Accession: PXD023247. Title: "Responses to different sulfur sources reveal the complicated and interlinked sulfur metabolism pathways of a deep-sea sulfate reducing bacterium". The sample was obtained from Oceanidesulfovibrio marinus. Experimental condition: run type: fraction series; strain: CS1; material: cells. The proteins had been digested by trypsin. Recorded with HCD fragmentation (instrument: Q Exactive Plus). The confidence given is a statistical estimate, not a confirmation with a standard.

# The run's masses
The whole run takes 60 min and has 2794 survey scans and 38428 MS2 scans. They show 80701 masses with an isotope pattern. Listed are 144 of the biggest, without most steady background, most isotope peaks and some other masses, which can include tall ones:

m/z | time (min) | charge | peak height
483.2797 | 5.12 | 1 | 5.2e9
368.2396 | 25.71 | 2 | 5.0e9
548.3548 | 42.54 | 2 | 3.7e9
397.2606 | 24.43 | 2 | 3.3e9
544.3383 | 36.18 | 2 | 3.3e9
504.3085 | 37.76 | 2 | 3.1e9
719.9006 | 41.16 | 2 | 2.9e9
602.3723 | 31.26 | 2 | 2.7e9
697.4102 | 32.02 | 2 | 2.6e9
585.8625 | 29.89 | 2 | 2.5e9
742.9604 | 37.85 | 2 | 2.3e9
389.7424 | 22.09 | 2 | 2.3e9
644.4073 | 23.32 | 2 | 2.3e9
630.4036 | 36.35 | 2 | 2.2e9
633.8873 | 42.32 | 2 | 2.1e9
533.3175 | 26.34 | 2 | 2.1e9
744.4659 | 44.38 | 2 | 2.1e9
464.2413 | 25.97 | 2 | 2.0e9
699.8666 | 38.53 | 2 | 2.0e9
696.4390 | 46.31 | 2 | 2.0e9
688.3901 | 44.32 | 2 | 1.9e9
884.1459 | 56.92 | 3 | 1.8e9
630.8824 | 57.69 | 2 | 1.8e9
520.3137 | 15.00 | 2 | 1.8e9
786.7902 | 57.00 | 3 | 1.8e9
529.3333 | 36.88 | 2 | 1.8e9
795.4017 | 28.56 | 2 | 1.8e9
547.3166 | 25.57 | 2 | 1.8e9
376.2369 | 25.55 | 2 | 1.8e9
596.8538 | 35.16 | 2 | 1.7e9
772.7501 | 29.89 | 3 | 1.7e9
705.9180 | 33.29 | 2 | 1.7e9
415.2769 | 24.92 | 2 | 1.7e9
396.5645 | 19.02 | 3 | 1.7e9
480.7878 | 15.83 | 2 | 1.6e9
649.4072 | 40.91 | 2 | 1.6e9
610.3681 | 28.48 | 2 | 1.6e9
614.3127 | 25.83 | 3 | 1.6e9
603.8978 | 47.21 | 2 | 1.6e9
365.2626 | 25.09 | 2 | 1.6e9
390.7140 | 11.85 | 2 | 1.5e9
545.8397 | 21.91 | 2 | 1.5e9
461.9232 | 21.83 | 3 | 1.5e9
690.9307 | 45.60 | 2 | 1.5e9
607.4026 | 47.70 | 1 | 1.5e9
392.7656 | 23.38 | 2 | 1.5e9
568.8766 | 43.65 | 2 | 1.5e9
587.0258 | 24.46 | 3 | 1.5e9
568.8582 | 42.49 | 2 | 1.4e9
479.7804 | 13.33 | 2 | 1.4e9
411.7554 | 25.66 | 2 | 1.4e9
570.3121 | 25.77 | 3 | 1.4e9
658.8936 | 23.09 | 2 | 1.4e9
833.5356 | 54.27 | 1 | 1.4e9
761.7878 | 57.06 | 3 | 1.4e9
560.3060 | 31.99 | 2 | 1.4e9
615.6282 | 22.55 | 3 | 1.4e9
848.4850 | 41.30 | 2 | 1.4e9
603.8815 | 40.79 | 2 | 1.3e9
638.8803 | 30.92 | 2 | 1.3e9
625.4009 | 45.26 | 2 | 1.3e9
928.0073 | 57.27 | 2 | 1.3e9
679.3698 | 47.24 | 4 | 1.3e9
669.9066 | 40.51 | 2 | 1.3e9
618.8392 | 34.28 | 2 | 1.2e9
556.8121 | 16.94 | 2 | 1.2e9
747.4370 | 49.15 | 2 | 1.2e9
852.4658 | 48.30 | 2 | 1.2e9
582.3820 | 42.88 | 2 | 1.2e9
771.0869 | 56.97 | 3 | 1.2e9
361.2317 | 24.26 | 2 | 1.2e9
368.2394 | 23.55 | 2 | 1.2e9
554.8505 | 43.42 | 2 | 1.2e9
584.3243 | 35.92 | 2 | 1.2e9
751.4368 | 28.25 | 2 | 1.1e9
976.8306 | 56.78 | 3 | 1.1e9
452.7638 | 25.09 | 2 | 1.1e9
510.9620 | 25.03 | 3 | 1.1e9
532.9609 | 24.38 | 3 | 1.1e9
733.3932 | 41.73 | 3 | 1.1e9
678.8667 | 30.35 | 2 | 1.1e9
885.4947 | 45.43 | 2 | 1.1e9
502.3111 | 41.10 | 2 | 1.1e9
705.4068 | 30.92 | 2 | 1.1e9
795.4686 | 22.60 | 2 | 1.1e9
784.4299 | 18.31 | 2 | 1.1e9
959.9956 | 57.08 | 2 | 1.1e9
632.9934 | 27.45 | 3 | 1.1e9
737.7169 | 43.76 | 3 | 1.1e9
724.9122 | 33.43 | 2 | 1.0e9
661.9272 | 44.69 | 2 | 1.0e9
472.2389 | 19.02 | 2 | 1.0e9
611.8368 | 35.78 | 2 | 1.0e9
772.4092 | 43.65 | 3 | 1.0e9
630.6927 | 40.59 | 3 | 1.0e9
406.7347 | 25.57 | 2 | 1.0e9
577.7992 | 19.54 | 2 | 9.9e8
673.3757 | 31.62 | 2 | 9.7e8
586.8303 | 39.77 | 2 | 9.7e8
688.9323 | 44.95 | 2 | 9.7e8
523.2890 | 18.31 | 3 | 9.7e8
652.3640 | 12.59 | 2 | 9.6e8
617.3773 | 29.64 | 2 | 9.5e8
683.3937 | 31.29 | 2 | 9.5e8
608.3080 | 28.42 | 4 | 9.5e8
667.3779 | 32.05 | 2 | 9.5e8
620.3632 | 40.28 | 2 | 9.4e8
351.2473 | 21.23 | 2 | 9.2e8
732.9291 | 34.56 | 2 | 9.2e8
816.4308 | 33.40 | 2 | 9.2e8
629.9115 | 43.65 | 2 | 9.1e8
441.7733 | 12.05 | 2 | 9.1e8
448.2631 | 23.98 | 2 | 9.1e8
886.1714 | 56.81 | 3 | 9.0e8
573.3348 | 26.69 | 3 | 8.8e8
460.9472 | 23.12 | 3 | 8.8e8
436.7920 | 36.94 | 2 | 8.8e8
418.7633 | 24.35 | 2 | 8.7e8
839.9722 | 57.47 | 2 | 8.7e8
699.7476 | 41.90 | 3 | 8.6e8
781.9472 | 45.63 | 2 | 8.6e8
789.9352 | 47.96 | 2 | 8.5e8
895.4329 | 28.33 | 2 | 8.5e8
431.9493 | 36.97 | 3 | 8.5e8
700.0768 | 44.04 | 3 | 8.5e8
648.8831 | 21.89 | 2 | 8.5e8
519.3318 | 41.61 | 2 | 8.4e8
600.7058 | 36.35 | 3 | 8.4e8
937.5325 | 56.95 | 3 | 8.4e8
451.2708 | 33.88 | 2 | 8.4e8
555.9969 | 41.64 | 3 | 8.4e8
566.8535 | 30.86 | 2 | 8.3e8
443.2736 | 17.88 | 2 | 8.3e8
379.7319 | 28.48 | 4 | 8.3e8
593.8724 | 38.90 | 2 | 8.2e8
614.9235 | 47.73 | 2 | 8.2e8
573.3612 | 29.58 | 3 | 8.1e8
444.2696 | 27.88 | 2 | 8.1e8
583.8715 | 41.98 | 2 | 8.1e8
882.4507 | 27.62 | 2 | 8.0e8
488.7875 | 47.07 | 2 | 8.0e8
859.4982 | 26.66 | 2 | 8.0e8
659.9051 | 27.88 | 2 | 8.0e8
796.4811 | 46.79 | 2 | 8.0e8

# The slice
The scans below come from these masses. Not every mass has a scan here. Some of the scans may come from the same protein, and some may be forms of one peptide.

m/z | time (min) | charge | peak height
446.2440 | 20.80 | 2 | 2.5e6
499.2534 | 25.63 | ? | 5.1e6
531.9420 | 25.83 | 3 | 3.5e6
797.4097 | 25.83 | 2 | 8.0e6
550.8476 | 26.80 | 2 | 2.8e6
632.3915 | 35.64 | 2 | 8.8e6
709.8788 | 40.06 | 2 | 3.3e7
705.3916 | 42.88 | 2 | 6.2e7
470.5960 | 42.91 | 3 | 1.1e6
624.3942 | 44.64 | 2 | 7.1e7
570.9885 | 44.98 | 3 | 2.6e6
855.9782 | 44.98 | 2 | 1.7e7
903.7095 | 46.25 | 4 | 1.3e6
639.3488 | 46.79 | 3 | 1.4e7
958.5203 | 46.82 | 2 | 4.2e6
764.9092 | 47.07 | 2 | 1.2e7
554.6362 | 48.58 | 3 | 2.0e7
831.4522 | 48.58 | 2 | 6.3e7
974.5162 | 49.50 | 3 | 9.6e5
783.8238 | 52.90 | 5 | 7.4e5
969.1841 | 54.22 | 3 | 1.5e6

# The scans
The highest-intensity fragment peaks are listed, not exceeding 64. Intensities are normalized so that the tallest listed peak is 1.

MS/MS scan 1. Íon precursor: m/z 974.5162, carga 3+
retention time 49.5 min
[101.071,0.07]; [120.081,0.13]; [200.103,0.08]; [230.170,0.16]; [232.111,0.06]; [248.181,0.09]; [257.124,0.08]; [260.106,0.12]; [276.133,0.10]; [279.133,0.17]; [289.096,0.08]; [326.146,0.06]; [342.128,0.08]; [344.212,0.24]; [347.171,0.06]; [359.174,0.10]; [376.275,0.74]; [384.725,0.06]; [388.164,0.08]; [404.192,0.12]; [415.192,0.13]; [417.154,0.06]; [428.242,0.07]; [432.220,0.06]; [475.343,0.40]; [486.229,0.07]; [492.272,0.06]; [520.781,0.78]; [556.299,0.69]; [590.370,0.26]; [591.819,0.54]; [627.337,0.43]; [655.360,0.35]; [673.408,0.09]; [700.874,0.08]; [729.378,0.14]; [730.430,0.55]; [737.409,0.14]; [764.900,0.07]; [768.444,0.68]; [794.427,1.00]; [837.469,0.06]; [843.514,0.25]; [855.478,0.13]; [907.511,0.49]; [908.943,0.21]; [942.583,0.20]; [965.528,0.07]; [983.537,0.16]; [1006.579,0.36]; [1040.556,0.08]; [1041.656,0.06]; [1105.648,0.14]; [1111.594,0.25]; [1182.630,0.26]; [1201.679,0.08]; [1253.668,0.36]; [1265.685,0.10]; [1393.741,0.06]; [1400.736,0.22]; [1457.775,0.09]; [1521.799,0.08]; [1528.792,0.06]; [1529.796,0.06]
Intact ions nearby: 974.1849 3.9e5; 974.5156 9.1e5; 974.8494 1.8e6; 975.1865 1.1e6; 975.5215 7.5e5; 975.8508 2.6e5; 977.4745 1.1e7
What it could be:
1. [+229.1629]-NPDVISQGAAAFGAQC[+57.0215]VVLGM[+15.9949]DVK[+229.1629], probability 0.99
Explained peaks: 101.07 is imm Q; 120.08 is imm F; 200.10 is int AQ; 230.17 is cleaved tag; 232.11 is int C[+57.0215]V-CO; 257.12 is int QGA; 260.11 is int C[+57.0215]V; 276.13 is int AFG; 289.10 is int QC[+57.0215]; 344.21 is b1; 347.17 is int AAFG; 359.17 is int C[+57.0215]VV; 376.28 is y1; 388.16 is int QC[+57.0215]V; 404.19 is int FGAQ; 417.15 is int GAQC[+57.0215]; 475.34 is y2; 556.30 is b3; 590.37 is y3; 655.36 is b4; 673.41 is y4-CH4SO; 730.43 is y5-CH4SO; 737.41 is y4; 768.44 is b5; 794.43 is y5; 837.47 is b6-H2O; 843.51 is y6-CH4SO; 855.48 is b6; 907.51 is y6; 942.58 is y7-CH4SO; 965.53 is b7-H2O; 983.54 is b7; 1006.58 is y7; 1040.56 is b8; 1041.66 is y8-CH4SO; 1105.65 is y8; 1111.59 is b9; 1182.63 is b10; 1201.68 is y9-CH4SO; 1253.67 is b11; 1265.69 is y9; 1393.74 is y10; 1400.74 is b12; 1521.80 is y12; 1528.79 is b14; 1529.80 is b14+i

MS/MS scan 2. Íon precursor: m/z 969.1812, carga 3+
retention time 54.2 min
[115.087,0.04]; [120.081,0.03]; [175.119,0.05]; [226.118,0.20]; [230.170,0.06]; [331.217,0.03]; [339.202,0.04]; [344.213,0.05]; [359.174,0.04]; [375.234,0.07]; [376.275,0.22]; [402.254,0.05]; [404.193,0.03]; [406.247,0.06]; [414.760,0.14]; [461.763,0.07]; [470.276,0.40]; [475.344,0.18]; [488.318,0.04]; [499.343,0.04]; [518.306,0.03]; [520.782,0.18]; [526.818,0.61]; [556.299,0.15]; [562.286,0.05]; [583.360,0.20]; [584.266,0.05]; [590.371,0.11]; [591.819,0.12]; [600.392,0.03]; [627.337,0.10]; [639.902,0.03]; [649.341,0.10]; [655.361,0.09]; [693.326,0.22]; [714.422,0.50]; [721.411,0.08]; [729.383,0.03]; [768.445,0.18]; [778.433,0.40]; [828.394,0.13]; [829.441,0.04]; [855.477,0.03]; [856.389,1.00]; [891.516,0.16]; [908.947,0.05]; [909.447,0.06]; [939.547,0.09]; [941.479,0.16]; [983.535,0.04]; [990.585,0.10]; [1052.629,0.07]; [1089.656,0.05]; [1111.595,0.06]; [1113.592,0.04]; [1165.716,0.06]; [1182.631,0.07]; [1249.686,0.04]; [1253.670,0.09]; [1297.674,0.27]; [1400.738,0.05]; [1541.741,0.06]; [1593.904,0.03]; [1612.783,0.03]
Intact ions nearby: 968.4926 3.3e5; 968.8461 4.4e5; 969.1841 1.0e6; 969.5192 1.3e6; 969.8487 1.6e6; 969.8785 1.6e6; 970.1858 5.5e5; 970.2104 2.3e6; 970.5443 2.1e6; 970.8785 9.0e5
Relative to scan 1, this peptide measures about 16.01 Da lighter. The peaks in common include that scan's b7, b9, b10, b11, b12, y1, y2 and y3. Shifted by that mass: that scan's y4 to 721.41, y5 to 778.43, y6 to 891.52, y7 to 990.59, y8 to 1089.66.
What it could be:
1. [+229.1629]-NPDVISQGAAAFGAQC[+57.0215]VVLGMDVK[+229.1629], probability 0.99
Explained peaks: 120.08 is imm F; 230.17 is cleaved tag; 344.21 is b1; 359.17 is int C[+57.0215]VV; 376.28 is y1; 404.19 is int FGAQ; 475.34 is y2; 590.37 is y3; 655.36 is b4; 721.41 is y4; 768.45 is b5; 778.43 is y5; 855.48 is b6; 891.52 is y6; 983.54 is b7; 990.59 is y7; 1089.66 is y8; 1111.60 is b9; 1182.63 is b10; 1249.69 is y9; 1253.67 is b11; 1400.74 is b12

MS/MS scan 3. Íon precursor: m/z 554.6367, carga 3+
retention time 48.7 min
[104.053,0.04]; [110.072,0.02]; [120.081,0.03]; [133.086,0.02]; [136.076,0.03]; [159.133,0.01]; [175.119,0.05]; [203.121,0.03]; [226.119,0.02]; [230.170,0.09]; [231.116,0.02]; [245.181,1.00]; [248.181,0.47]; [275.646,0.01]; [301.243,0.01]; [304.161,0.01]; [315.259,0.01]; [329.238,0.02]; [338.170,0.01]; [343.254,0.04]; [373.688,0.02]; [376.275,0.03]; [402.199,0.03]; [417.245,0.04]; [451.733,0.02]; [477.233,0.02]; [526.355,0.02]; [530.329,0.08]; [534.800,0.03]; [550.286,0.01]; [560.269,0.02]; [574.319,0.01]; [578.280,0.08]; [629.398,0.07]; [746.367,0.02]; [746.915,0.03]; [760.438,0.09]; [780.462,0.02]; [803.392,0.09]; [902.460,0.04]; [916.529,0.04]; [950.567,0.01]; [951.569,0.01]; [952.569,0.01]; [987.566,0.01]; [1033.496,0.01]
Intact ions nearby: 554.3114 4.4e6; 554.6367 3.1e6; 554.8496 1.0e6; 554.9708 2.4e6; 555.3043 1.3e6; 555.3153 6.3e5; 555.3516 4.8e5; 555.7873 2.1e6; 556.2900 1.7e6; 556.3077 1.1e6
What it could be:
1. [+229.1629]-SC[+57.0215]TPAGVMVLLER, probability 0.99
Explained peaks: 104.05 is imm M; 175.12 is y1; 226.12 is int PAG; 230.17 is cleaved tag; 304.16 is y2; 417.25 is y3; 477.23 is b2; 530.33 is y4; 550.29 is a3; 560.27 is b3-H2O; 578.28 is b3; 629.40 is y5; 746.37 is b5; 760.44 is y6; 803.39 is b6; 902.46 is b7; 916.53 is y8; 987.57 is y9; 1033.50 is b8

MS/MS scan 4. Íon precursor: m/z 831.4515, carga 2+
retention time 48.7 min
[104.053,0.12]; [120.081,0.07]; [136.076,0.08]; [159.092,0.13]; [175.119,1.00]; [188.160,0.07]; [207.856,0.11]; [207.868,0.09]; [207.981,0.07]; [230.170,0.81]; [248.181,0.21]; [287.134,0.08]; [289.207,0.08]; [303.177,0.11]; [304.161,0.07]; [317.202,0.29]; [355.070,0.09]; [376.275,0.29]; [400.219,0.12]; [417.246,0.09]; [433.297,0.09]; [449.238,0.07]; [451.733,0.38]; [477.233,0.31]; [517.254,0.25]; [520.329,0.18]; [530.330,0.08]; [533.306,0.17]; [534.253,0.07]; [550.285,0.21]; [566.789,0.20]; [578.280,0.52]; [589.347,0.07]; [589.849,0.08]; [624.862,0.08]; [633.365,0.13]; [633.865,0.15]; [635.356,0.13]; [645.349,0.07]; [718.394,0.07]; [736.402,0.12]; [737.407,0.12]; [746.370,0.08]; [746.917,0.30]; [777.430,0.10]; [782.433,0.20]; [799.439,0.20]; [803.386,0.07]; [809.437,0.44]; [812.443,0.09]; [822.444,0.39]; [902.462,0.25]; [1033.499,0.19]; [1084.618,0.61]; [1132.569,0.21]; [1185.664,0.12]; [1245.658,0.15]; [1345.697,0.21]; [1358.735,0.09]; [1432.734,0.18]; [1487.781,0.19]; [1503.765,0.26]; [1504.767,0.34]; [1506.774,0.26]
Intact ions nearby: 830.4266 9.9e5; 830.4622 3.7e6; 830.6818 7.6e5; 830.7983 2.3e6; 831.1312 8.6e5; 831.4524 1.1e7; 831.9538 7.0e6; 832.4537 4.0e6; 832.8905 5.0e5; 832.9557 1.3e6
Same neutral mass as scan 3, in a different charge state and at about the same time. Recurring here: scan 3's b5, b6, b7, b8, y1, y2, y3 and y4.
What it could be:
1. [+229.1629]-SC[+57.0215]TPAGVMVLLER, probability 0.99
Explained peaks: 104.05 is imm M; 175.12 is y1; 230.17 is cleaved tag; 287.13 is y2-NH3; 289.21 is a1; 304.16 is y2; 317.20 is b1; 400.22 is y3-NH3; 417.25 is y3; 449.24 is a2; 477.23 is b2; 530.33 is y4; 550.29 is a3; 578.28 is b3; 746.37 is b5; 803.39 is b6; 822.44 is prec-H2O^2; 902.46 is b7; 1033.50 is b8; 1084.62 is y10; 1132.57 is b9; 1185.66 is y11; 1245.66 is b10; 1345.70 is y12; 1358.74 is b11; 1487.78 is b12

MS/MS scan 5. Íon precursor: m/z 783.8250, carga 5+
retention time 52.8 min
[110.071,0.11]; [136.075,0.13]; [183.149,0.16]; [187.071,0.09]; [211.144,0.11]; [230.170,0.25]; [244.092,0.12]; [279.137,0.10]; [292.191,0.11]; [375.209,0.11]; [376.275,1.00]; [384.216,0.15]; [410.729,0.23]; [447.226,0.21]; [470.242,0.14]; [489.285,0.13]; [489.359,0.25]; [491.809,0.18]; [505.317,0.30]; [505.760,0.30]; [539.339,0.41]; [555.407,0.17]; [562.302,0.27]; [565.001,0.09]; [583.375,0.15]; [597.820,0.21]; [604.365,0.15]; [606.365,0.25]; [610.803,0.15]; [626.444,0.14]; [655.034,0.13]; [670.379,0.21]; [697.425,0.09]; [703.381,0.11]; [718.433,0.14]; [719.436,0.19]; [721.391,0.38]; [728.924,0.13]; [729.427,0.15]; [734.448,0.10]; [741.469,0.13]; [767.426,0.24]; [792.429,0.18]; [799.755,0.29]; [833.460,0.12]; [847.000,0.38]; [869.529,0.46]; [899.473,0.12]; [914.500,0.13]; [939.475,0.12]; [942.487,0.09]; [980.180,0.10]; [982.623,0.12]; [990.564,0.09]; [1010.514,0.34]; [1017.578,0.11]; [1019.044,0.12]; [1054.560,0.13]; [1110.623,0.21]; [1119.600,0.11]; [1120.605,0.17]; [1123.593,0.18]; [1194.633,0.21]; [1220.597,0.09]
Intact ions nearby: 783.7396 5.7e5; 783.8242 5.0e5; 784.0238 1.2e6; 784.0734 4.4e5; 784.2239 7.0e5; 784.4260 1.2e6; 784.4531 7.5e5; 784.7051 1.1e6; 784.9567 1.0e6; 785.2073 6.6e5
What it could be:
1. [+229.1629]-HLDATPLLEAIDPSK[+229.1629]DVDGFHPM[+15.9949]NVGNLVLGR, probability 0.55
2. [+229.1629]-IPEQDQEHTGC[+57.0215]LIGC[+57.0215]GLGGLK[+229.1629]IFEDTVLK[+229.1629], probability 0.10
3. other, probability 0.35
More than one peptide fits the precursor and some of the fragments.
Explained peaks (top candidate): 110.07 is imm H; 230.17 is cleaved tag; 375.21 is b5-H2O^2; 384.22 is b5^2; 489.29 is b7^2; 767.43 is b5; 799.76 is y20^3; 899.47 is y23^3; 942.49 is y24^3; 980.18 is y25^3

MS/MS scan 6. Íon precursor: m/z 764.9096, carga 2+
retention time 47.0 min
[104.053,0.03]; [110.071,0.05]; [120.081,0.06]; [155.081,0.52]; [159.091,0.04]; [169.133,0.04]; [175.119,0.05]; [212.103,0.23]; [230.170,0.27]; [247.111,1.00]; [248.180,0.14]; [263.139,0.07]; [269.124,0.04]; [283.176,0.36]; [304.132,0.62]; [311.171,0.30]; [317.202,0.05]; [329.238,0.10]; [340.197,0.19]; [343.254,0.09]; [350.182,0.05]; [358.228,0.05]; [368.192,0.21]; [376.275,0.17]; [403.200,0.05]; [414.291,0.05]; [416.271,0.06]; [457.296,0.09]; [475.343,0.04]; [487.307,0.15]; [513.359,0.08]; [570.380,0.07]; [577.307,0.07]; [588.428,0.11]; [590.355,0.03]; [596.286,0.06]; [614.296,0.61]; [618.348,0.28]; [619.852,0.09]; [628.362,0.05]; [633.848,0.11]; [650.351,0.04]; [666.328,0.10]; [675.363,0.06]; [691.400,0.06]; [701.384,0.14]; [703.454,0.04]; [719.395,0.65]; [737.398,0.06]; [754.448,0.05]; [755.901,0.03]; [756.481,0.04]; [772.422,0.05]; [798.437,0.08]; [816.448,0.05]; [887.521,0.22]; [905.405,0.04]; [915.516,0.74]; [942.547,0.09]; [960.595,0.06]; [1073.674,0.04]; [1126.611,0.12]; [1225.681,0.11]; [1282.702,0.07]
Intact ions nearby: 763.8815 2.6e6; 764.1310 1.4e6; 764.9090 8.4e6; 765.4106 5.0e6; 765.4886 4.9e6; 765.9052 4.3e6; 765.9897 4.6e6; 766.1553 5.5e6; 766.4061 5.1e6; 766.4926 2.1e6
What it could be:
1. [+229.1629]-VSAMTPVPGGVGPM, probability 0.99
Explained peaks: 104.05 is imm M; 155.08 is int PG; 212.10 is int PGG; 230.17 is cleaved tag; 247.11 is y2; 304.13 is y3; 311.17 is int VPGG; 329.24 is b1; 368.19 is int PGGVG; 403.20 is y4; 416.27 is b2; 487.31 is b3; 590.36 is a4; 614.30 is y7; 618.35 is b4; 691.40 is a5; 701.38 is b5-H2O; 719.40 is b5; 755.90 is prec-H2O^2; 798.44 is b6-H2O; 816.45 is b6; 887.52 is a7; 915.52 is b7; 1126.61 is b10; 1225.68 is b11; 1282.70 is b12

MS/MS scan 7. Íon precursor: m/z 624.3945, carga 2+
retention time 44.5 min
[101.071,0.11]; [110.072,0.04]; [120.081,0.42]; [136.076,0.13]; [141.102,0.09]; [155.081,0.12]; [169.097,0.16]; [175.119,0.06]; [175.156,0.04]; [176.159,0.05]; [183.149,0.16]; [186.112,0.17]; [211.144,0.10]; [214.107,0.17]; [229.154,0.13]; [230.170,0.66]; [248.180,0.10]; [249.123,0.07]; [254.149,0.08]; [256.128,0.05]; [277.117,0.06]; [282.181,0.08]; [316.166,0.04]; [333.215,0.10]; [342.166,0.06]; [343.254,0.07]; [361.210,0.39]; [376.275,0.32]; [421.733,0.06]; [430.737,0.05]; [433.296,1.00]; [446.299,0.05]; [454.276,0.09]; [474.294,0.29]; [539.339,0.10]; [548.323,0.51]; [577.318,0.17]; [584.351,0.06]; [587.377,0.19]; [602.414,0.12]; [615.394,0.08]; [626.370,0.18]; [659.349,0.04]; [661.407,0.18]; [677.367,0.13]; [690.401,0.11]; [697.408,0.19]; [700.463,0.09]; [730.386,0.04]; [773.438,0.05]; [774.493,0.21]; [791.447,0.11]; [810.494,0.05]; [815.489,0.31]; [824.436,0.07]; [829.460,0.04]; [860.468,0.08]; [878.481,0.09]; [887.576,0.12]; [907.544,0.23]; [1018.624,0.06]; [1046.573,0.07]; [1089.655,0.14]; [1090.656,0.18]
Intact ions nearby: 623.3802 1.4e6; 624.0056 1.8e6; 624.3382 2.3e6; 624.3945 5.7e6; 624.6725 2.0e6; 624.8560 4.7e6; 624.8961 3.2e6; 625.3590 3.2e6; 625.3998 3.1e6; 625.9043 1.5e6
What it could be:
1. [+229.1629]-MILLDGK[+229.1629], probability 0.99
Explained peaks: 230.17 is cleaved tag; 333.22 is a1; 361.21 is b1; 376.28 is y1; 433.30 is y2; 446.30 is a2; 474.29 is b2; 548.32 is y3; 587.38 is b3; 661.41 is y4; 700.46 is b4; 774.49 is y5; 815.49 is b5; 887.58 is y6

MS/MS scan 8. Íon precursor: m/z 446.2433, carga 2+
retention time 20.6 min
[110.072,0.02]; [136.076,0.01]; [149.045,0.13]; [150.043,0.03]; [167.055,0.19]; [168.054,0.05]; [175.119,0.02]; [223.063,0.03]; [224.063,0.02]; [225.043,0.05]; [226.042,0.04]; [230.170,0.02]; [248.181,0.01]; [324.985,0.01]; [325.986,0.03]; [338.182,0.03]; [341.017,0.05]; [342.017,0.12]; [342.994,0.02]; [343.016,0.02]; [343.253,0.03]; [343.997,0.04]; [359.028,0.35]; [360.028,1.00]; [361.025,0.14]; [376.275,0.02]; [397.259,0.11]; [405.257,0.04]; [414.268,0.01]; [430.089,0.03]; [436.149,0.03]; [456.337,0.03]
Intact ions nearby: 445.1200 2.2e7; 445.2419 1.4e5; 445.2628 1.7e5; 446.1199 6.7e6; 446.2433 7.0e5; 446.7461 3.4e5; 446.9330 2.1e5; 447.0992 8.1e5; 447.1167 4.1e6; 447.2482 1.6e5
What it could be: none found

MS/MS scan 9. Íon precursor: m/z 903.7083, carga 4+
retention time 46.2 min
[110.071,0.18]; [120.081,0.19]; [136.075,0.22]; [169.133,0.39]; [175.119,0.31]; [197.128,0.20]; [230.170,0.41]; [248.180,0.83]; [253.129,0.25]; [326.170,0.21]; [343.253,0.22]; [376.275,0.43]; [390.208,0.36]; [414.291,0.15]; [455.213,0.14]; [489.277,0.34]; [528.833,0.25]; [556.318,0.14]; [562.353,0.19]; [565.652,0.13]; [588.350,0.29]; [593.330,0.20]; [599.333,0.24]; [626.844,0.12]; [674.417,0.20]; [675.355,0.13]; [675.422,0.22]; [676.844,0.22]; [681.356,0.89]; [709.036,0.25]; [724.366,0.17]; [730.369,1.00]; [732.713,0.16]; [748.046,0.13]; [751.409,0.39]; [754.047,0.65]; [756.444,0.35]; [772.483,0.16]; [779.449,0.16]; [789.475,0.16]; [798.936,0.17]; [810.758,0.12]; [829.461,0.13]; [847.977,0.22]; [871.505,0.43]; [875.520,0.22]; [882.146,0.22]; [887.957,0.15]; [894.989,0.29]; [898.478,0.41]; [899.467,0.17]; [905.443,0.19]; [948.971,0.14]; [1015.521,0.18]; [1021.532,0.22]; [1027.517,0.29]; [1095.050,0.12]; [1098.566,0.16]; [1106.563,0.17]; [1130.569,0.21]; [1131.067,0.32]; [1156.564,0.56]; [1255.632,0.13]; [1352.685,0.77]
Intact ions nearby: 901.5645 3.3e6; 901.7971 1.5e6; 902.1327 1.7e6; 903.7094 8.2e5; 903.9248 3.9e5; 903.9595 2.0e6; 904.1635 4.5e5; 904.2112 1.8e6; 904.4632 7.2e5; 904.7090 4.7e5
What it could be:
1. [+229.1629]-TGEALGAGEIC[+57.0215]LNSIDADGTK[+229.1629]DGYELNLTR, probability 0.25
2. [+229.1629]-DFK[+229.1629]AEAEAAYLDRLAEETDGDVPLMLDR, probability 0.05
3. other, probability 0.70
More than one peptide fits the precursor and some of the fragments.
Explained peaks (top candidate): 136.08 is imm Y; 175.12 is y1; 230.17 is cleaved tag; 829.46 is b7; 899.47 is prec-NH3^4; 948.97 is y15^2; 1015.52 is b9; 1352.69 is b23^2

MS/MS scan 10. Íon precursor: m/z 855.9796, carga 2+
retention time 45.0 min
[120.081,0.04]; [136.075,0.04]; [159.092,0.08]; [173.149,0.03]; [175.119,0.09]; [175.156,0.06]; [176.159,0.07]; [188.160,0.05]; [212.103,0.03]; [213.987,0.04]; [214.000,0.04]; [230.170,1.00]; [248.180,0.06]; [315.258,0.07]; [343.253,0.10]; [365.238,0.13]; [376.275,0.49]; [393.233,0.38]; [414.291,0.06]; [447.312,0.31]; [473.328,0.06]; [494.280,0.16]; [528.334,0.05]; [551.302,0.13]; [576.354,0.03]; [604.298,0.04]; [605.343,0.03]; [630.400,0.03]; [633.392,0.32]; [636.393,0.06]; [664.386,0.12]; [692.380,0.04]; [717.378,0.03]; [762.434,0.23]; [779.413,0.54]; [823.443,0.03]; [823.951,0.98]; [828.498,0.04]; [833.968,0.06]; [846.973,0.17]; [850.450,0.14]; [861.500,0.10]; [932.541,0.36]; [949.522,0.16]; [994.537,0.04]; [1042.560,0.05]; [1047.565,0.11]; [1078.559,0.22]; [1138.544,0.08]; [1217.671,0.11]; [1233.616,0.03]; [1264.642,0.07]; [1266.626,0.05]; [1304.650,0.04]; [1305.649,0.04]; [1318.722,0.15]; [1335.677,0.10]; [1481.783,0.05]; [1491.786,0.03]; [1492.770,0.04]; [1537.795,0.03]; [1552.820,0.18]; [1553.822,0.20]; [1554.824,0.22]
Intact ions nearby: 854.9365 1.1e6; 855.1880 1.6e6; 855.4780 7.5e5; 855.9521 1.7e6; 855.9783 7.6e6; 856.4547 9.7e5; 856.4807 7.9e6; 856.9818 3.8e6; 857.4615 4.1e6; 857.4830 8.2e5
What it could be:
1. [+229.1629]-YTGLDAVEWAK[+229.1629], probability 0.99
Explained peaks: 136.08 is imm Y; 159.09 is imm W; 230.17 is cleaved tag; 365.24 is a1; 376.28 is y1; 393.23 is b1; 447.31 is y2; 494.28 is b2; 551.30 is b3; 633.39 is y3; 636.39 is a4; 664.39 is b4; 762.43 is y4; 779.41 is b5; 846.97 is prec-H2O^2; 850.45 is b6; 861.50 is y5; 932.54 is y6; 949.52 is b7; 1047.57 is y7; 1078.56 is b8; 1217.67 is y9; 1264.64 is b9; 1318.72 is y10; 1335.68 is b10

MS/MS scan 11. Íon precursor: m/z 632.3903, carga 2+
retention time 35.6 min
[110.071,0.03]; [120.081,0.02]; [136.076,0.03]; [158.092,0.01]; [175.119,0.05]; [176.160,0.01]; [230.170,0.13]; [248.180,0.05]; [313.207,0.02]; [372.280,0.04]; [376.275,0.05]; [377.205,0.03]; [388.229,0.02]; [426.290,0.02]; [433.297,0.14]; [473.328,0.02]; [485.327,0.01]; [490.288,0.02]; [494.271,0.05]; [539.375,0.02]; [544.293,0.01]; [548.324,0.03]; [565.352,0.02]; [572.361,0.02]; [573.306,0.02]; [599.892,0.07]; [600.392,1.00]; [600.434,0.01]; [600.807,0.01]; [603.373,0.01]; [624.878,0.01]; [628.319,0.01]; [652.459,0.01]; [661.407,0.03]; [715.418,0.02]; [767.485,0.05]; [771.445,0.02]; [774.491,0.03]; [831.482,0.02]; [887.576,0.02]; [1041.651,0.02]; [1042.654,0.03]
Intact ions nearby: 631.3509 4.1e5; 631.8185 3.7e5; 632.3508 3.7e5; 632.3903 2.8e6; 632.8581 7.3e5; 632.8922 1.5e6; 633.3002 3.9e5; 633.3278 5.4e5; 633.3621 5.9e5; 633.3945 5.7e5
Relative to scan 7, the neutral mass is about 15.99 Da heavier. Shared peaks include scan 7's y1, y2, y3, y4, y5 and y6. Shifted by that mass: scan 7's b1 to 377.21, b2 to 490.29, b3 to 603.37, b5 to 831.48.
What it could be:
1. [+229.1629]-M[+15.9949]ILLDGK[+229.1629], probability 0.99
Explained peaks: 230.17 is cleaved tag; 376.28 is y1; 377.21 is b1; 426.29 is b2-CH4SO; 433.30 is y2; 490.29 is b2; 539.38 is b3-CH4SO; 548.32 is y3; 600.39 is prec-CH4SO^2; 603.37 is b3; 652.46 is b4-CH4SO; 661.41 is y4; 767.49 is b5-CH4SO; 774.49 is y5; 831.48 is b5; 887.58 is y6

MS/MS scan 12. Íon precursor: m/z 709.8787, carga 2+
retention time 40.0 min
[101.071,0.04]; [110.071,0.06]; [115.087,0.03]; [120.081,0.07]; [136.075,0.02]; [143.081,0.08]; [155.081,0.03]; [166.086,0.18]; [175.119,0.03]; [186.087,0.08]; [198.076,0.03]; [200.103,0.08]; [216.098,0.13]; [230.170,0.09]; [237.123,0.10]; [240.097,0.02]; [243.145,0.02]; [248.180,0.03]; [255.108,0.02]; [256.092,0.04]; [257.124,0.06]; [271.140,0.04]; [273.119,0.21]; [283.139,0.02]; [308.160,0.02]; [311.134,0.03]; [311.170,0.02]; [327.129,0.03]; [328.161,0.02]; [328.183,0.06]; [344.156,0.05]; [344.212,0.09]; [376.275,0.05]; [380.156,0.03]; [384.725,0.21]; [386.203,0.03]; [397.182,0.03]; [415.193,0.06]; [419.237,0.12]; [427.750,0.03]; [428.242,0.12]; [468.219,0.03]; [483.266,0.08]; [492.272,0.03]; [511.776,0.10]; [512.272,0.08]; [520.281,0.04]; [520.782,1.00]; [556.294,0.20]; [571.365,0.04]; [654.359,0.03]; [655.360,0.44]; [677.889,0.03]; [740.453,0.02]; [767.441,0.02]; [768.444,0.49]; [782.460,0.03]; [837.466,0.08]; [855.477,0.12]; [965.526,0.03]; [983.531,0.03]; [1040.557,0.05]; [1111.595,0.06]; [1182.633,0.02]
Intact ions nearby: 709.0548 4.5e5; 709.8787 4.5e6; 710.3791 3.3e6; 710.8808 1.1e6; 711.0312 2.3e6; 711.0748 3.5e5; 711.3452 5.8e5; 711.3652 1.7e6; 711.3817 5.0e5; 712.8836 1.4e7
Against scan 2, this peptide measures about 1486.78 Da lighter. Recurring here: scan 2's b1, b4, b5, b6, b7, b9 and b10.
What it could be:
1. [+229.1629]-NPDVISQGAAAF, probability 0.99
Explained peaks: 101.07 is imm Q; 120.08 is imm F; 166.09 is y1; 200.10 is int GAA; 230.17 is cleaved tag; 237.12 is y2; 255.11 is int SQG-H2O; 257.12 is int QGA; 271.14 is int GAAA; 273.12 is int SQG; 308.16 is y3; 328.16 is int QGAA; 328.18 is int DVI; 344.16 is int SQGA; 344.21 is b1; 386.20 is int ISQG; 512.27 is int PDVIS; 556.29 is b3; 655.36 is b4; 740.45 is a5; 768.44 is b5; 837.47 is b6-H2O; 855.48 is b6; 965.53 is b7-H2O; 983.53 is b7; 1040.56 is b8; 1111.60 is b9; 1182.63 is b10

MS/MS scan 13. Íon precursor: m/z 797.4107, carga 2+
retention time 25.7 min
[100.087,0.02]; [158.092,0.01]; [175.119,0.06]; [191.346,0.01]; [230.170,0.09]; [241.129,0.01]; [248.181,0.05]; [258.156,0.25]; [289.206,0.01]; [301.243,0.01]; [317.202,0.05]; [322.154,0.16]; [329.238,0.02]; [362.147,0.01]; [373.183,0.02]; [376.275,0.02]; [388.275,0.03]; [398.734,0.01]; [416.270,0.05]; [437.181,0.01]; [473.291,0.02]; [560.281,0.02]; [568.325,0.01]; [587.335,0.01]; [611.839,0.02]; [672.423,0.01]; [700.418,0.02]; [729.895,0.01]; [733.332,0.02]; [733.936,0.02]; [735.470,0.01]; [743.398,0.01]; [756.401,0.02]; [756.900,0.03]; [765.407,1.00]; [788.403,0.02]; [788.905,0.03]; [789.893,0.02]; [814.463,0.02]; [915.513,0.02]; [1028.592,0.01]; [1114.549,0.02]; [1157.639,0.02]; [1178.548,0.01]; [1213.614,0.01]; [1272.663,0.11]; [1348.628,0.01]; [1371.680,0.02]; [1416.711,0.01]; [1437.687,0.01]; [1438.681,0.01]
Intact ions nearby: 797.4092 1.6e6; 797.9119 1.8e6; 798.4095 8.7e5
What it could be:
1. [+229.1629]-SVGGGINTLEDM[+15.9949]R, probability 0.99
Explained peaks: 158.09 is y1-NH3; 175.12 is y1; 230.17 is cleaved tag; 258.16 is y2-CH4SO; 289.21 is a1; 317.20 is b1; 322.15 is y2; 373.18 is y3-CH4SO; 388.28 is a2; 416.27 is b2; 437.18 is y3; 473.29 is b3; 587.34 is b5; 672.42 is a6; 700.42 is b6; 765.41 is prec-CH4SO^2; 788.40 is prec-H2O^2; 788.91 is prec-H2O^2+i; 814.46 is b7; 915.51 is b8; 1028.59 is b9; 1114.55 is y11-CH4SO; 1157.64 is b10; 1178.55 is y11; 1213.61 is y12-CH4SO; 1272.66 is b11

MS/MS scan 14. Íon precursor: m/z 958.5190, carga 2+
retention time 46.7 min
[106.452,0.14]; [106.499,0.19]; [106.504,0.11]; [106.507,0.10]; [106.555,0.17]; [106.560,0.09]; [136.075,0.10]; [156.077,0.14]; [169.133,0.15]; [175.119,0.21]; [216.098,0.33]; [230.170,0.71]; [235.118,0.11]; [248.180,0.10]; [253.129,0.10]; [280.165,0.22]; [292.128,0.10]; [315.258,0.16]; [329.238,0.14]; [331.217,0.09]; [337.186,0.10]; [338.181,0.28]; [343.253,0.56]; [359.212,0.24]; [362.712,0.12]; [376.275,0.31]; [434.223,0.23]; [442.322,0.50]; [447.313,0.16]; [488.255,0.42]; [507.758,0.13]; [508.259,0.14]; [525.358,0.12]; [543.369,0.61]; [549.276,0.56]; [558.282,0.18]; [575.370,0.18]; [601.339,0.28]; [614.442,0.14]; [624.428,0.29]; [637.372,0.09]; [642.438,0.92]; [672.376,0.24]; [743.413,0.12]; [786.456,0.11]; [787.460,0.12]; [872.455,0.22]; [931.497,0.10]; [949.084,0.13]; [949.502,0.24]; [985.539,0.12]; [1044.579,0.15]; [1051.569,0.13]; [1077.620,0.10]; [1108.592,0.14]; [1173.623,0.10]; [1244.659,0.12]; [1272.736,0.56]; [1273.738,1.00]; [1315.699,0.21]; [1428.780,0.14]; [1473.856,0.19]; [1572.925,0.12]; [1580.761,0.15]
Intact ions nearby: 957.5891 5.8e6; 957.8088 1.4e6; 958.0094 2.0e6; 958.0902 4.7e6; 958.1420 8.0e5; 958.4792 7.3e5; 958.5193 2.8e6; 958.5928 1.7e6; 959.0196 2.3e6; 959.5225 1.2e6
What it could be:
1. [+229.1629]-EEIAAEIQTLTAAGNR, probability 0.99
Explained peaks: 175.12 is y1; 230.17 is cleaved tag; 331.22 is a1; 359.21 is b1; 488.26 is b2; 601.34 is b3; 672.38 is b4; 743.41 is b5; 872.46 is b6; 931.50 is y9; 985.54 is b7; 1044.58 is y10; 1173.62 is y11; 1244.66 is y12; 1315.70 is y13; 1428.78 is b11
Likely also present: [+229.1629]-LVTVPVGTTLEQAK[+229.1629]/2 at m/z 957.59, with 376.28 is y1; 442.32 is b2; 447.31 is y2; 543.37 is b3; 575.37 is y3; 642.44 is b4; 1272.74 is y10

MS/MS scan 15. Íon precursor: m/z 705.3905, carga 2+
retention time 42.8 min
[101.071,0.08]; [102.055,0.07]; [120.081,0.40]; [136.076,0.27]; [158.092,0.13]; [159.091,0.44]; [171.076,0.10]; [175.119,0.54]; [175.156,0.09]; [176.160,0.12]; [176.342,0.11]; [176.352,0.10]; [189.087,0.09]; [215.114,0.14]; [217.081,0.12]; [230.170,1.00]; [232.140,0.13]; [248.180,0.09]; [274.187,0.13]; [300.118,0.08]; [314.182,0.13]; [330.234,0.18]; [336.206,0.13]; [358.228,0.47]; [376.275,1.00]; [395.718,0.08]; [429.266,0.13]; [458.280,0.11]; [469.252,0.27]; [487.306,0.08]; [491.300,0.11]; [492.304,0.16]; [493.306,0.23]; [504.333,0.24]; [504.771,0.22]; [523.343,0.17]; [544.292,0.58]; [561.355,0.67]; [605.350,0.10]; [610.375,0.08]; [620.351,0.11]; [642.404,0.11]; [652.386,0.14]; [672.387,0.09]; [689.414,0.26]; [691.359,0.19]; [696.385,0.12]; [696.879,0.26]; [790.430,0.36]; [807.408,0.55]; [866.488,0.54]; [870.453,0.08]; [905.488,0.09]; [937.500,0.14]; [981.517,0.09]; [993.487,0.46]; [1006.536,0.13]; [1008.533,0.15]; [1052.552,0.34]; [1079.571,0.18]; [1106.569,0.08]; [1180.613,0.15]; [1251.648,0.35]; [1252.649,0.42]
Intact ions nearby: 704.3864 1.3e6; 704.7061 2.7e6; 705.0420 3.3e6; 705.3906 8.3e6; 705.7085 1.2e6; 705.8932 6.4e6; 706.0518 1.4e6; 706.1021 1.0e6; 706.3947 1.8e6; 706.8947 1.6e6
What it could be:
1. [+229.1629]-QADFVFAAVGR, probability 0.99
Explained peaks: 101.07 is imm Q; 120.08 is imm F; 158.09 is y1-NH3; 175.12 is y1; 215.11 is y2-NH3; 230.17 is cleaved tag; 232.14 is y2; 314.18 is y3-NH3; 330.23 is a1; 358.23 is b1; 429.27 is b2; 544.29 is b3; 620.35 is y6; 691.36 is b4; 696.39 is prec-H2O^2; 696.88 is prec-NH3^2; 790.43 is b5; 866.49 is y8; 937.50 is b6; 981.52 is y9; 1008.53 is b7; 1052.55 is y10; 1079.57 is b8

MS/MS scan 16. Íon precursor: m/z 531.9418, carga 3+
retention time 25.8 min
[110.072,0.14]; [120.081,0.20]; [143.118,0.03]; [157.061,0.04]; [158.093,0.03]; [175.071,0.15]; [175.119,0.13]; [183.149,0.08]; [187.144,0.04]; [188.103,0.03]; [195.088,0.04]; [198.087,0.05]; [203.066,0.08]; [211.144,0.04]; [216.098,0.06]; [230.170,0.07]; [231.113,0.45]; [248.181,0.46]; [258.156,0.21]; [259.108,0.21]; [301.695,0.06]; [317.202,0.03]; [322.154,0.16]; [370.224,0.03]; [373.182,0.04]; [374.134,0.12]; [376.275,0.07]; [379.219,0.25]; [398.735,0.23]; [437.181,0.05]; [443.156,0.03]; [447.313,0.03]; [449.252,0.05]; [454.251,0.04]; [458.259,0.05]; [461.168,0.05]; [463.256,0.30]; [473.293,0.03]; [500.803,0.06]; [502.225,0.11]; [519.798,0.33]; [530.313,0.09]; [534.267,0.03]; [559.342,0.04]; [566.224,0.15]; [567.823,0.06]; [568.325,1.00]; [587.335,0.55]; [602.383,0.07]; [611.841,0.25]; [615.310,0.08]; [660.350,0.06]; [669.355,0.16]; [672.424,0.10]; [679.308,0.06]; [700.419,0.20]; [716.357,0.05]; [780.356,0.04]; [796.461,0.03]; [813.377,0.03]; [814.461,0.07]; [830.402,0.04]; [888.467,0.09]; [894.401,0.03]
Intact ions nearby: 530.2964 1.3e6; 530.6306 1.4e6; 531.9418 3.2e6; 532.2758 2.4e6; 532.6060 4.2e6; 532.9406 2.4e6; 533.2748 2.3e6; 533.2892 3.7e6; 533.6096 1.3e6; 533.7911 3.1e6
Same neutral mass as scan 13, at another charge and at about the same time. The peaks in common include scan 13's b1, b3, b5, b6, b7, y1, y2 and y3.
What it could be:
1. [+229.1629]-SVGGGINTLEDM[+15.9949]R, probability 0.99
Explained peaks: 158.09 is y1-NH3; 175.12 is y1; 230.17 is cleaved tag; 258.16 is y2-CH4SO; 317.20 is b1; 322.15 is y2; 373.18 is y3-CH4SO; 437.18 is y3; 473.29 is b3; 502.23 is y4-CH4SO; 530.31 is b4; 559.34 is a5; 566.22 is y4; 587.34 is b5; 615.31 is y5-CH4SO; 672.42 is a6; 679.31 is y5; 700.42 is b6; 716.36 is y6-CH4SO; 780.36 is y6; 814.46 is b7; 830.40 is y7-CH4SO; 894.40 is y7

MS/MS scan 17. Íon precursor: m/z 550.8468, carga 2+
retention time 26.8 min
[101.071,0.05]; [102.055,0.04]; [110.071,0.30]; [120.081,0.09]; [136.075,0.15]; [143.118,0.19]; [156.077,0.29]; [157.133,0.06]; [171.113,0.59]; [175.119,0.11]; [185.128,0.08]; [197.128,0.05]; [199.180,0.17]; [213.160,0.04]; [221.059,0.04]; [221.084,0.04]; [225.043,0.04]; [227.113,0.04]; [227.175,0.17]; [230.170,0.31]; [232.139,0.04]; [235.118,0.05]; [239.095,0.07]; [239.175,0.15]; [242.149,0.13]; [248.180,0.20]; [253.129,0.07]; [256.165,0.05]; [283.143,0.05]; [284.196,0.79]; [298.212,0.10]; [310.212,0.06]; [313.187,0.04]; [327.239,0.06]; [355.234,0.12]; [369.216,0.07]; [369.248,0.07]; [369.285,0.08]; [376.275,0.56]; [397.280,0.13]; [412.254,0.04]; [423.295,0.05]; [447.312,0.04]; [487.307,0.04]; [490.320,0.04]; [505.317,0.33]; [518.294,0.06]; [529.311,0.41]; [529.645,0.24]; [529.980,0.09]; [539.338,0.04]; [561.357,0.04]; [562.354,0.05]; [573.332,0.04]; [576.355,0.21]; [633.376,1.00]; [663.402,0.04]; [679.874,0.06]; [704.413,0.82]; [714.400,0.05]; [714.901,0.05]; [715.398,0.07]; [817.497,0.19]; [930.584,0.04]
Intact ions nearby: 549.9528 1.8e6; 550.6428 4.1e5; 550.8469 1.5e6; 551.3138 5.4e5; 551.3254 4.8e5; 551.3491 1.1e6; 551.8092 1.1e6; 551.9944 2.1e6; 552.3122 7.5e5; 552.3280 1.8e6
What it could be:
1. AVLLAGAEK[+229.1629], probability 0.99
Explained peaks: 102.06 is imm E; 143.12 is a2; 157.13 is int LA-CO; 171.11 is b2; 185.13 is int LA; 199.18 is int LL-CO; 213.16 is int VL; 227.18 is int LL; 230.17 is cleaved tag; 242.15 is int LAG; 284.20 is b3; 298.21 is int LLA; 313.19 is int LAGA; 355.23 is int LLAG; 369.29 is a4; 376.28 is y1; 397.28 is b4; 487.31 is y2-H2O; 505.32 is y2; 576.36 is y3; 633.38 is y4; 704.41 is y5; 817.50 is y6; 930.58 is y7

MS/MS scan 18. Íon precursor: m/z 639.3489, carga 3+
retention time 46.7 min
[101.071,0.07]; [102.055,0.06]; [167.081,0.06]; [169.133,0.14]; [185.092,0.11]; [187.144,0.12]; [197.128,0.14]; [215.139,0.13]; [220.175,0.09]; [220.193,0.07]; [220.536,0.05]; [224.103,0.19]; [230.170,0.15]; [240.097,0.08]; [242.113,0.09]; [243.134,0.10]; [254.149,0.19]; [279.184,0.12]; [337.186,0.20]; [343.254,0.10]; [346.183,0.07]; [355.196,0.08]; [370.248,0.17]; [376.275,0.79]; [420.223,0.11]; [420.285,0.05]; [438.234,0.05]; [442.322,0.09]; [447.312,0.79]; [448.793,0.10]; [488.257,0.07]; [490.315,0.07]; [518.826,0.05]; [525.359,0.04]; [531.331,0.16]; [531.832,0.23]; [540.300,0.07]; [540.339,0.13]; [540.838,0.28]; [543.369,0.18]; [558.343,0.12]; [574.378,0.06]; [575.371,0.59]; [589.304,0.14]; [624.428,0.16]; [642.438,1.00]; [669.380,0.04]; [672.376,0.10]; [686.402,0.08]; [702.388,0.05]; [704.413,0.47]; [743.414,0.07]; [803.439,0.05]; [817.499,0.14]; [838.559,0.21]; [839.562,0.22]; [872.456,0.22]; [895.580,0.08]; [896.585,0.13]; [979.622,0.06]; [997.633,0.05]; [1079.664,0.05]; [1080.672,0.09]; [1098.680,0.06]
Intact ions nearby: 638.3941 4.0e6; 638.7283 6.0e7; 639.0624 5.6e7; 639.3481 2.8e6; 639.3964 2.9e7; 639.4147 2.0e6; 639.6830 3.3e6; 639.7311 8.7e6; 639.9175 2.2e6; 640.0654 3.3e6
The same neutral mass as scan 14, at another charge and at about the same time. The peaks in common include scan 14's b2, b4, b5 and b6.
What it could be:
1. [+229.1629]-EEIAAEIQTLTAAGNR, probability 0.90
Explained peaks: 101.07 is imm Q; 102.06 is imm E; 230.17 is cleaved tag; 346.18 is y3; 488.26 is b2; 589.30 is y6; 672.38 is b4; 702.39 is y7; 743.41 is b5; 803.44 is y8; 872.46 is b6
Likely also present: [+229.1629]-LVTVPVGTTLEQAK[+229.1629]/3 at m/z 638.73, with 376.28 is y1; 442.32 is b2; 447.31 is y2; 543.37 is b3; 575.37 is y3; 642.44 is b4; 704.41 is y4; 817.50 is y5; 838.56 is b6; 895.58 is b7

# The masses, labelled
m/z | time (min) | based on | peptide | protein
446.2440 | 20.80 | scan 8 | unknown | -
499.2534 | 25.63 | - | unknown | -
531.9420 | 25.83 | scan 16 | [+229.1629]-SVGGGINTLEDM[+15.9949]R | hisF
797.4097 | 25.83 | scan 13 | [+229.1629]-SVGGGINTLEDM[+15.9949]R | hisF
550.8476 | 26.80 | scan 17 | AVLLAGAEK[+229.1629] | hisF
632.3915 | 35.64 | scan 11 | [+229.1629]-M[+15.9949]ILLDGK[+229.1629] | folD
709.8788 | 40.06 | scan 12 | [+229.1629]-NPDVISQGAAAF | hisF
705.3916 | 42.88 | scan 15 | [+229.1629]-QADFVFAAVGR | folD
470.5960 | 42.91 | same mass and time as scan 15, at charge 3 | [+229.1629]-QADFVFAAVGR | folD
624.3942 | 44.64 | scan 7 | [+229.1629]-MILLDGK[+229.1629] | folD
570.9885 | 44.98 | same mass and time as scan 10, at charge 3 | [+229.1629]-YTGLDAVEWAK[+229.1629] | hisF
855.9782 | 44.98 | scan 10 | [+229.1629]-YTGLDAVEWAK[+229.1629] | hisF
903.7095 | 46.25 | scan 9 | [+229.1629]-TGEALGAGEIC[+57.0215]LNSIDADGTK[+229.1629]DGYELNLTR (only a guess) | hisF, if the peptide is right
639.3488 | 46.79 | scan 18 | [+229.1629]-EEIAAEIQTLTAAGNR | folD
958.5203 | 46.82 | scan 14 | [+229.1629]-EEIAAEIQTLTAAGNR | folD
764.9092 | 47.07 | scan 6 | [+229.1629]-VSAMTPVPGGVGPM | folD
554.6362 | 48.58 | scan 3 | [+229.1629]-SC[+57.0215]TPAGVMVLLER | folD
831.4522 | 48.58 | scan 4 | [+229.1629]-SC[+57.0215]TPAGVMVLLER | folD
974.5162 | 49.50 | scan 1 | [+229.1629]-NPDVISQGAAAFGAQC[+57.0215]VVLGM[+15.9949]DVK[+229.1629] | hisF
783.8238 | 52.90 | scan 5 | [+229.1629]-HLDATPLLEAIDPSK[+229.1629]DVDGFHPM[+15.9949]NVGNLVLGR (uncertain) | folD, if the peptide is right
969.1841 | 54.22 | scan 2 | [+229.1629]-NPDVISQGAAAFGAQC[+57.0215]VVLGMDVK[+229.1629] | hisF

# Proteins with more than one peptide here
- Scans 1, 2, 10, 12, 13, 16 and 17: 5 peptides of Imidazole glycerol phosphate synthase subunit HisF (hisF, A0ABX6NIH8). These scans cover residues 78-99, 109-132 and 154-164 of its 259 residues. Scan 9 may belong here too.
- Scans 3, 4, 6, 7, 11, 14, 15 and 18: 5 peptides of Bifunctional protein FolD (folD, A0ABX6NIS6). These scans cover residues 1-7, 15-30, 138-150, 204-214 and 254-267 of its 287 residues. Scan 5 may belong here too.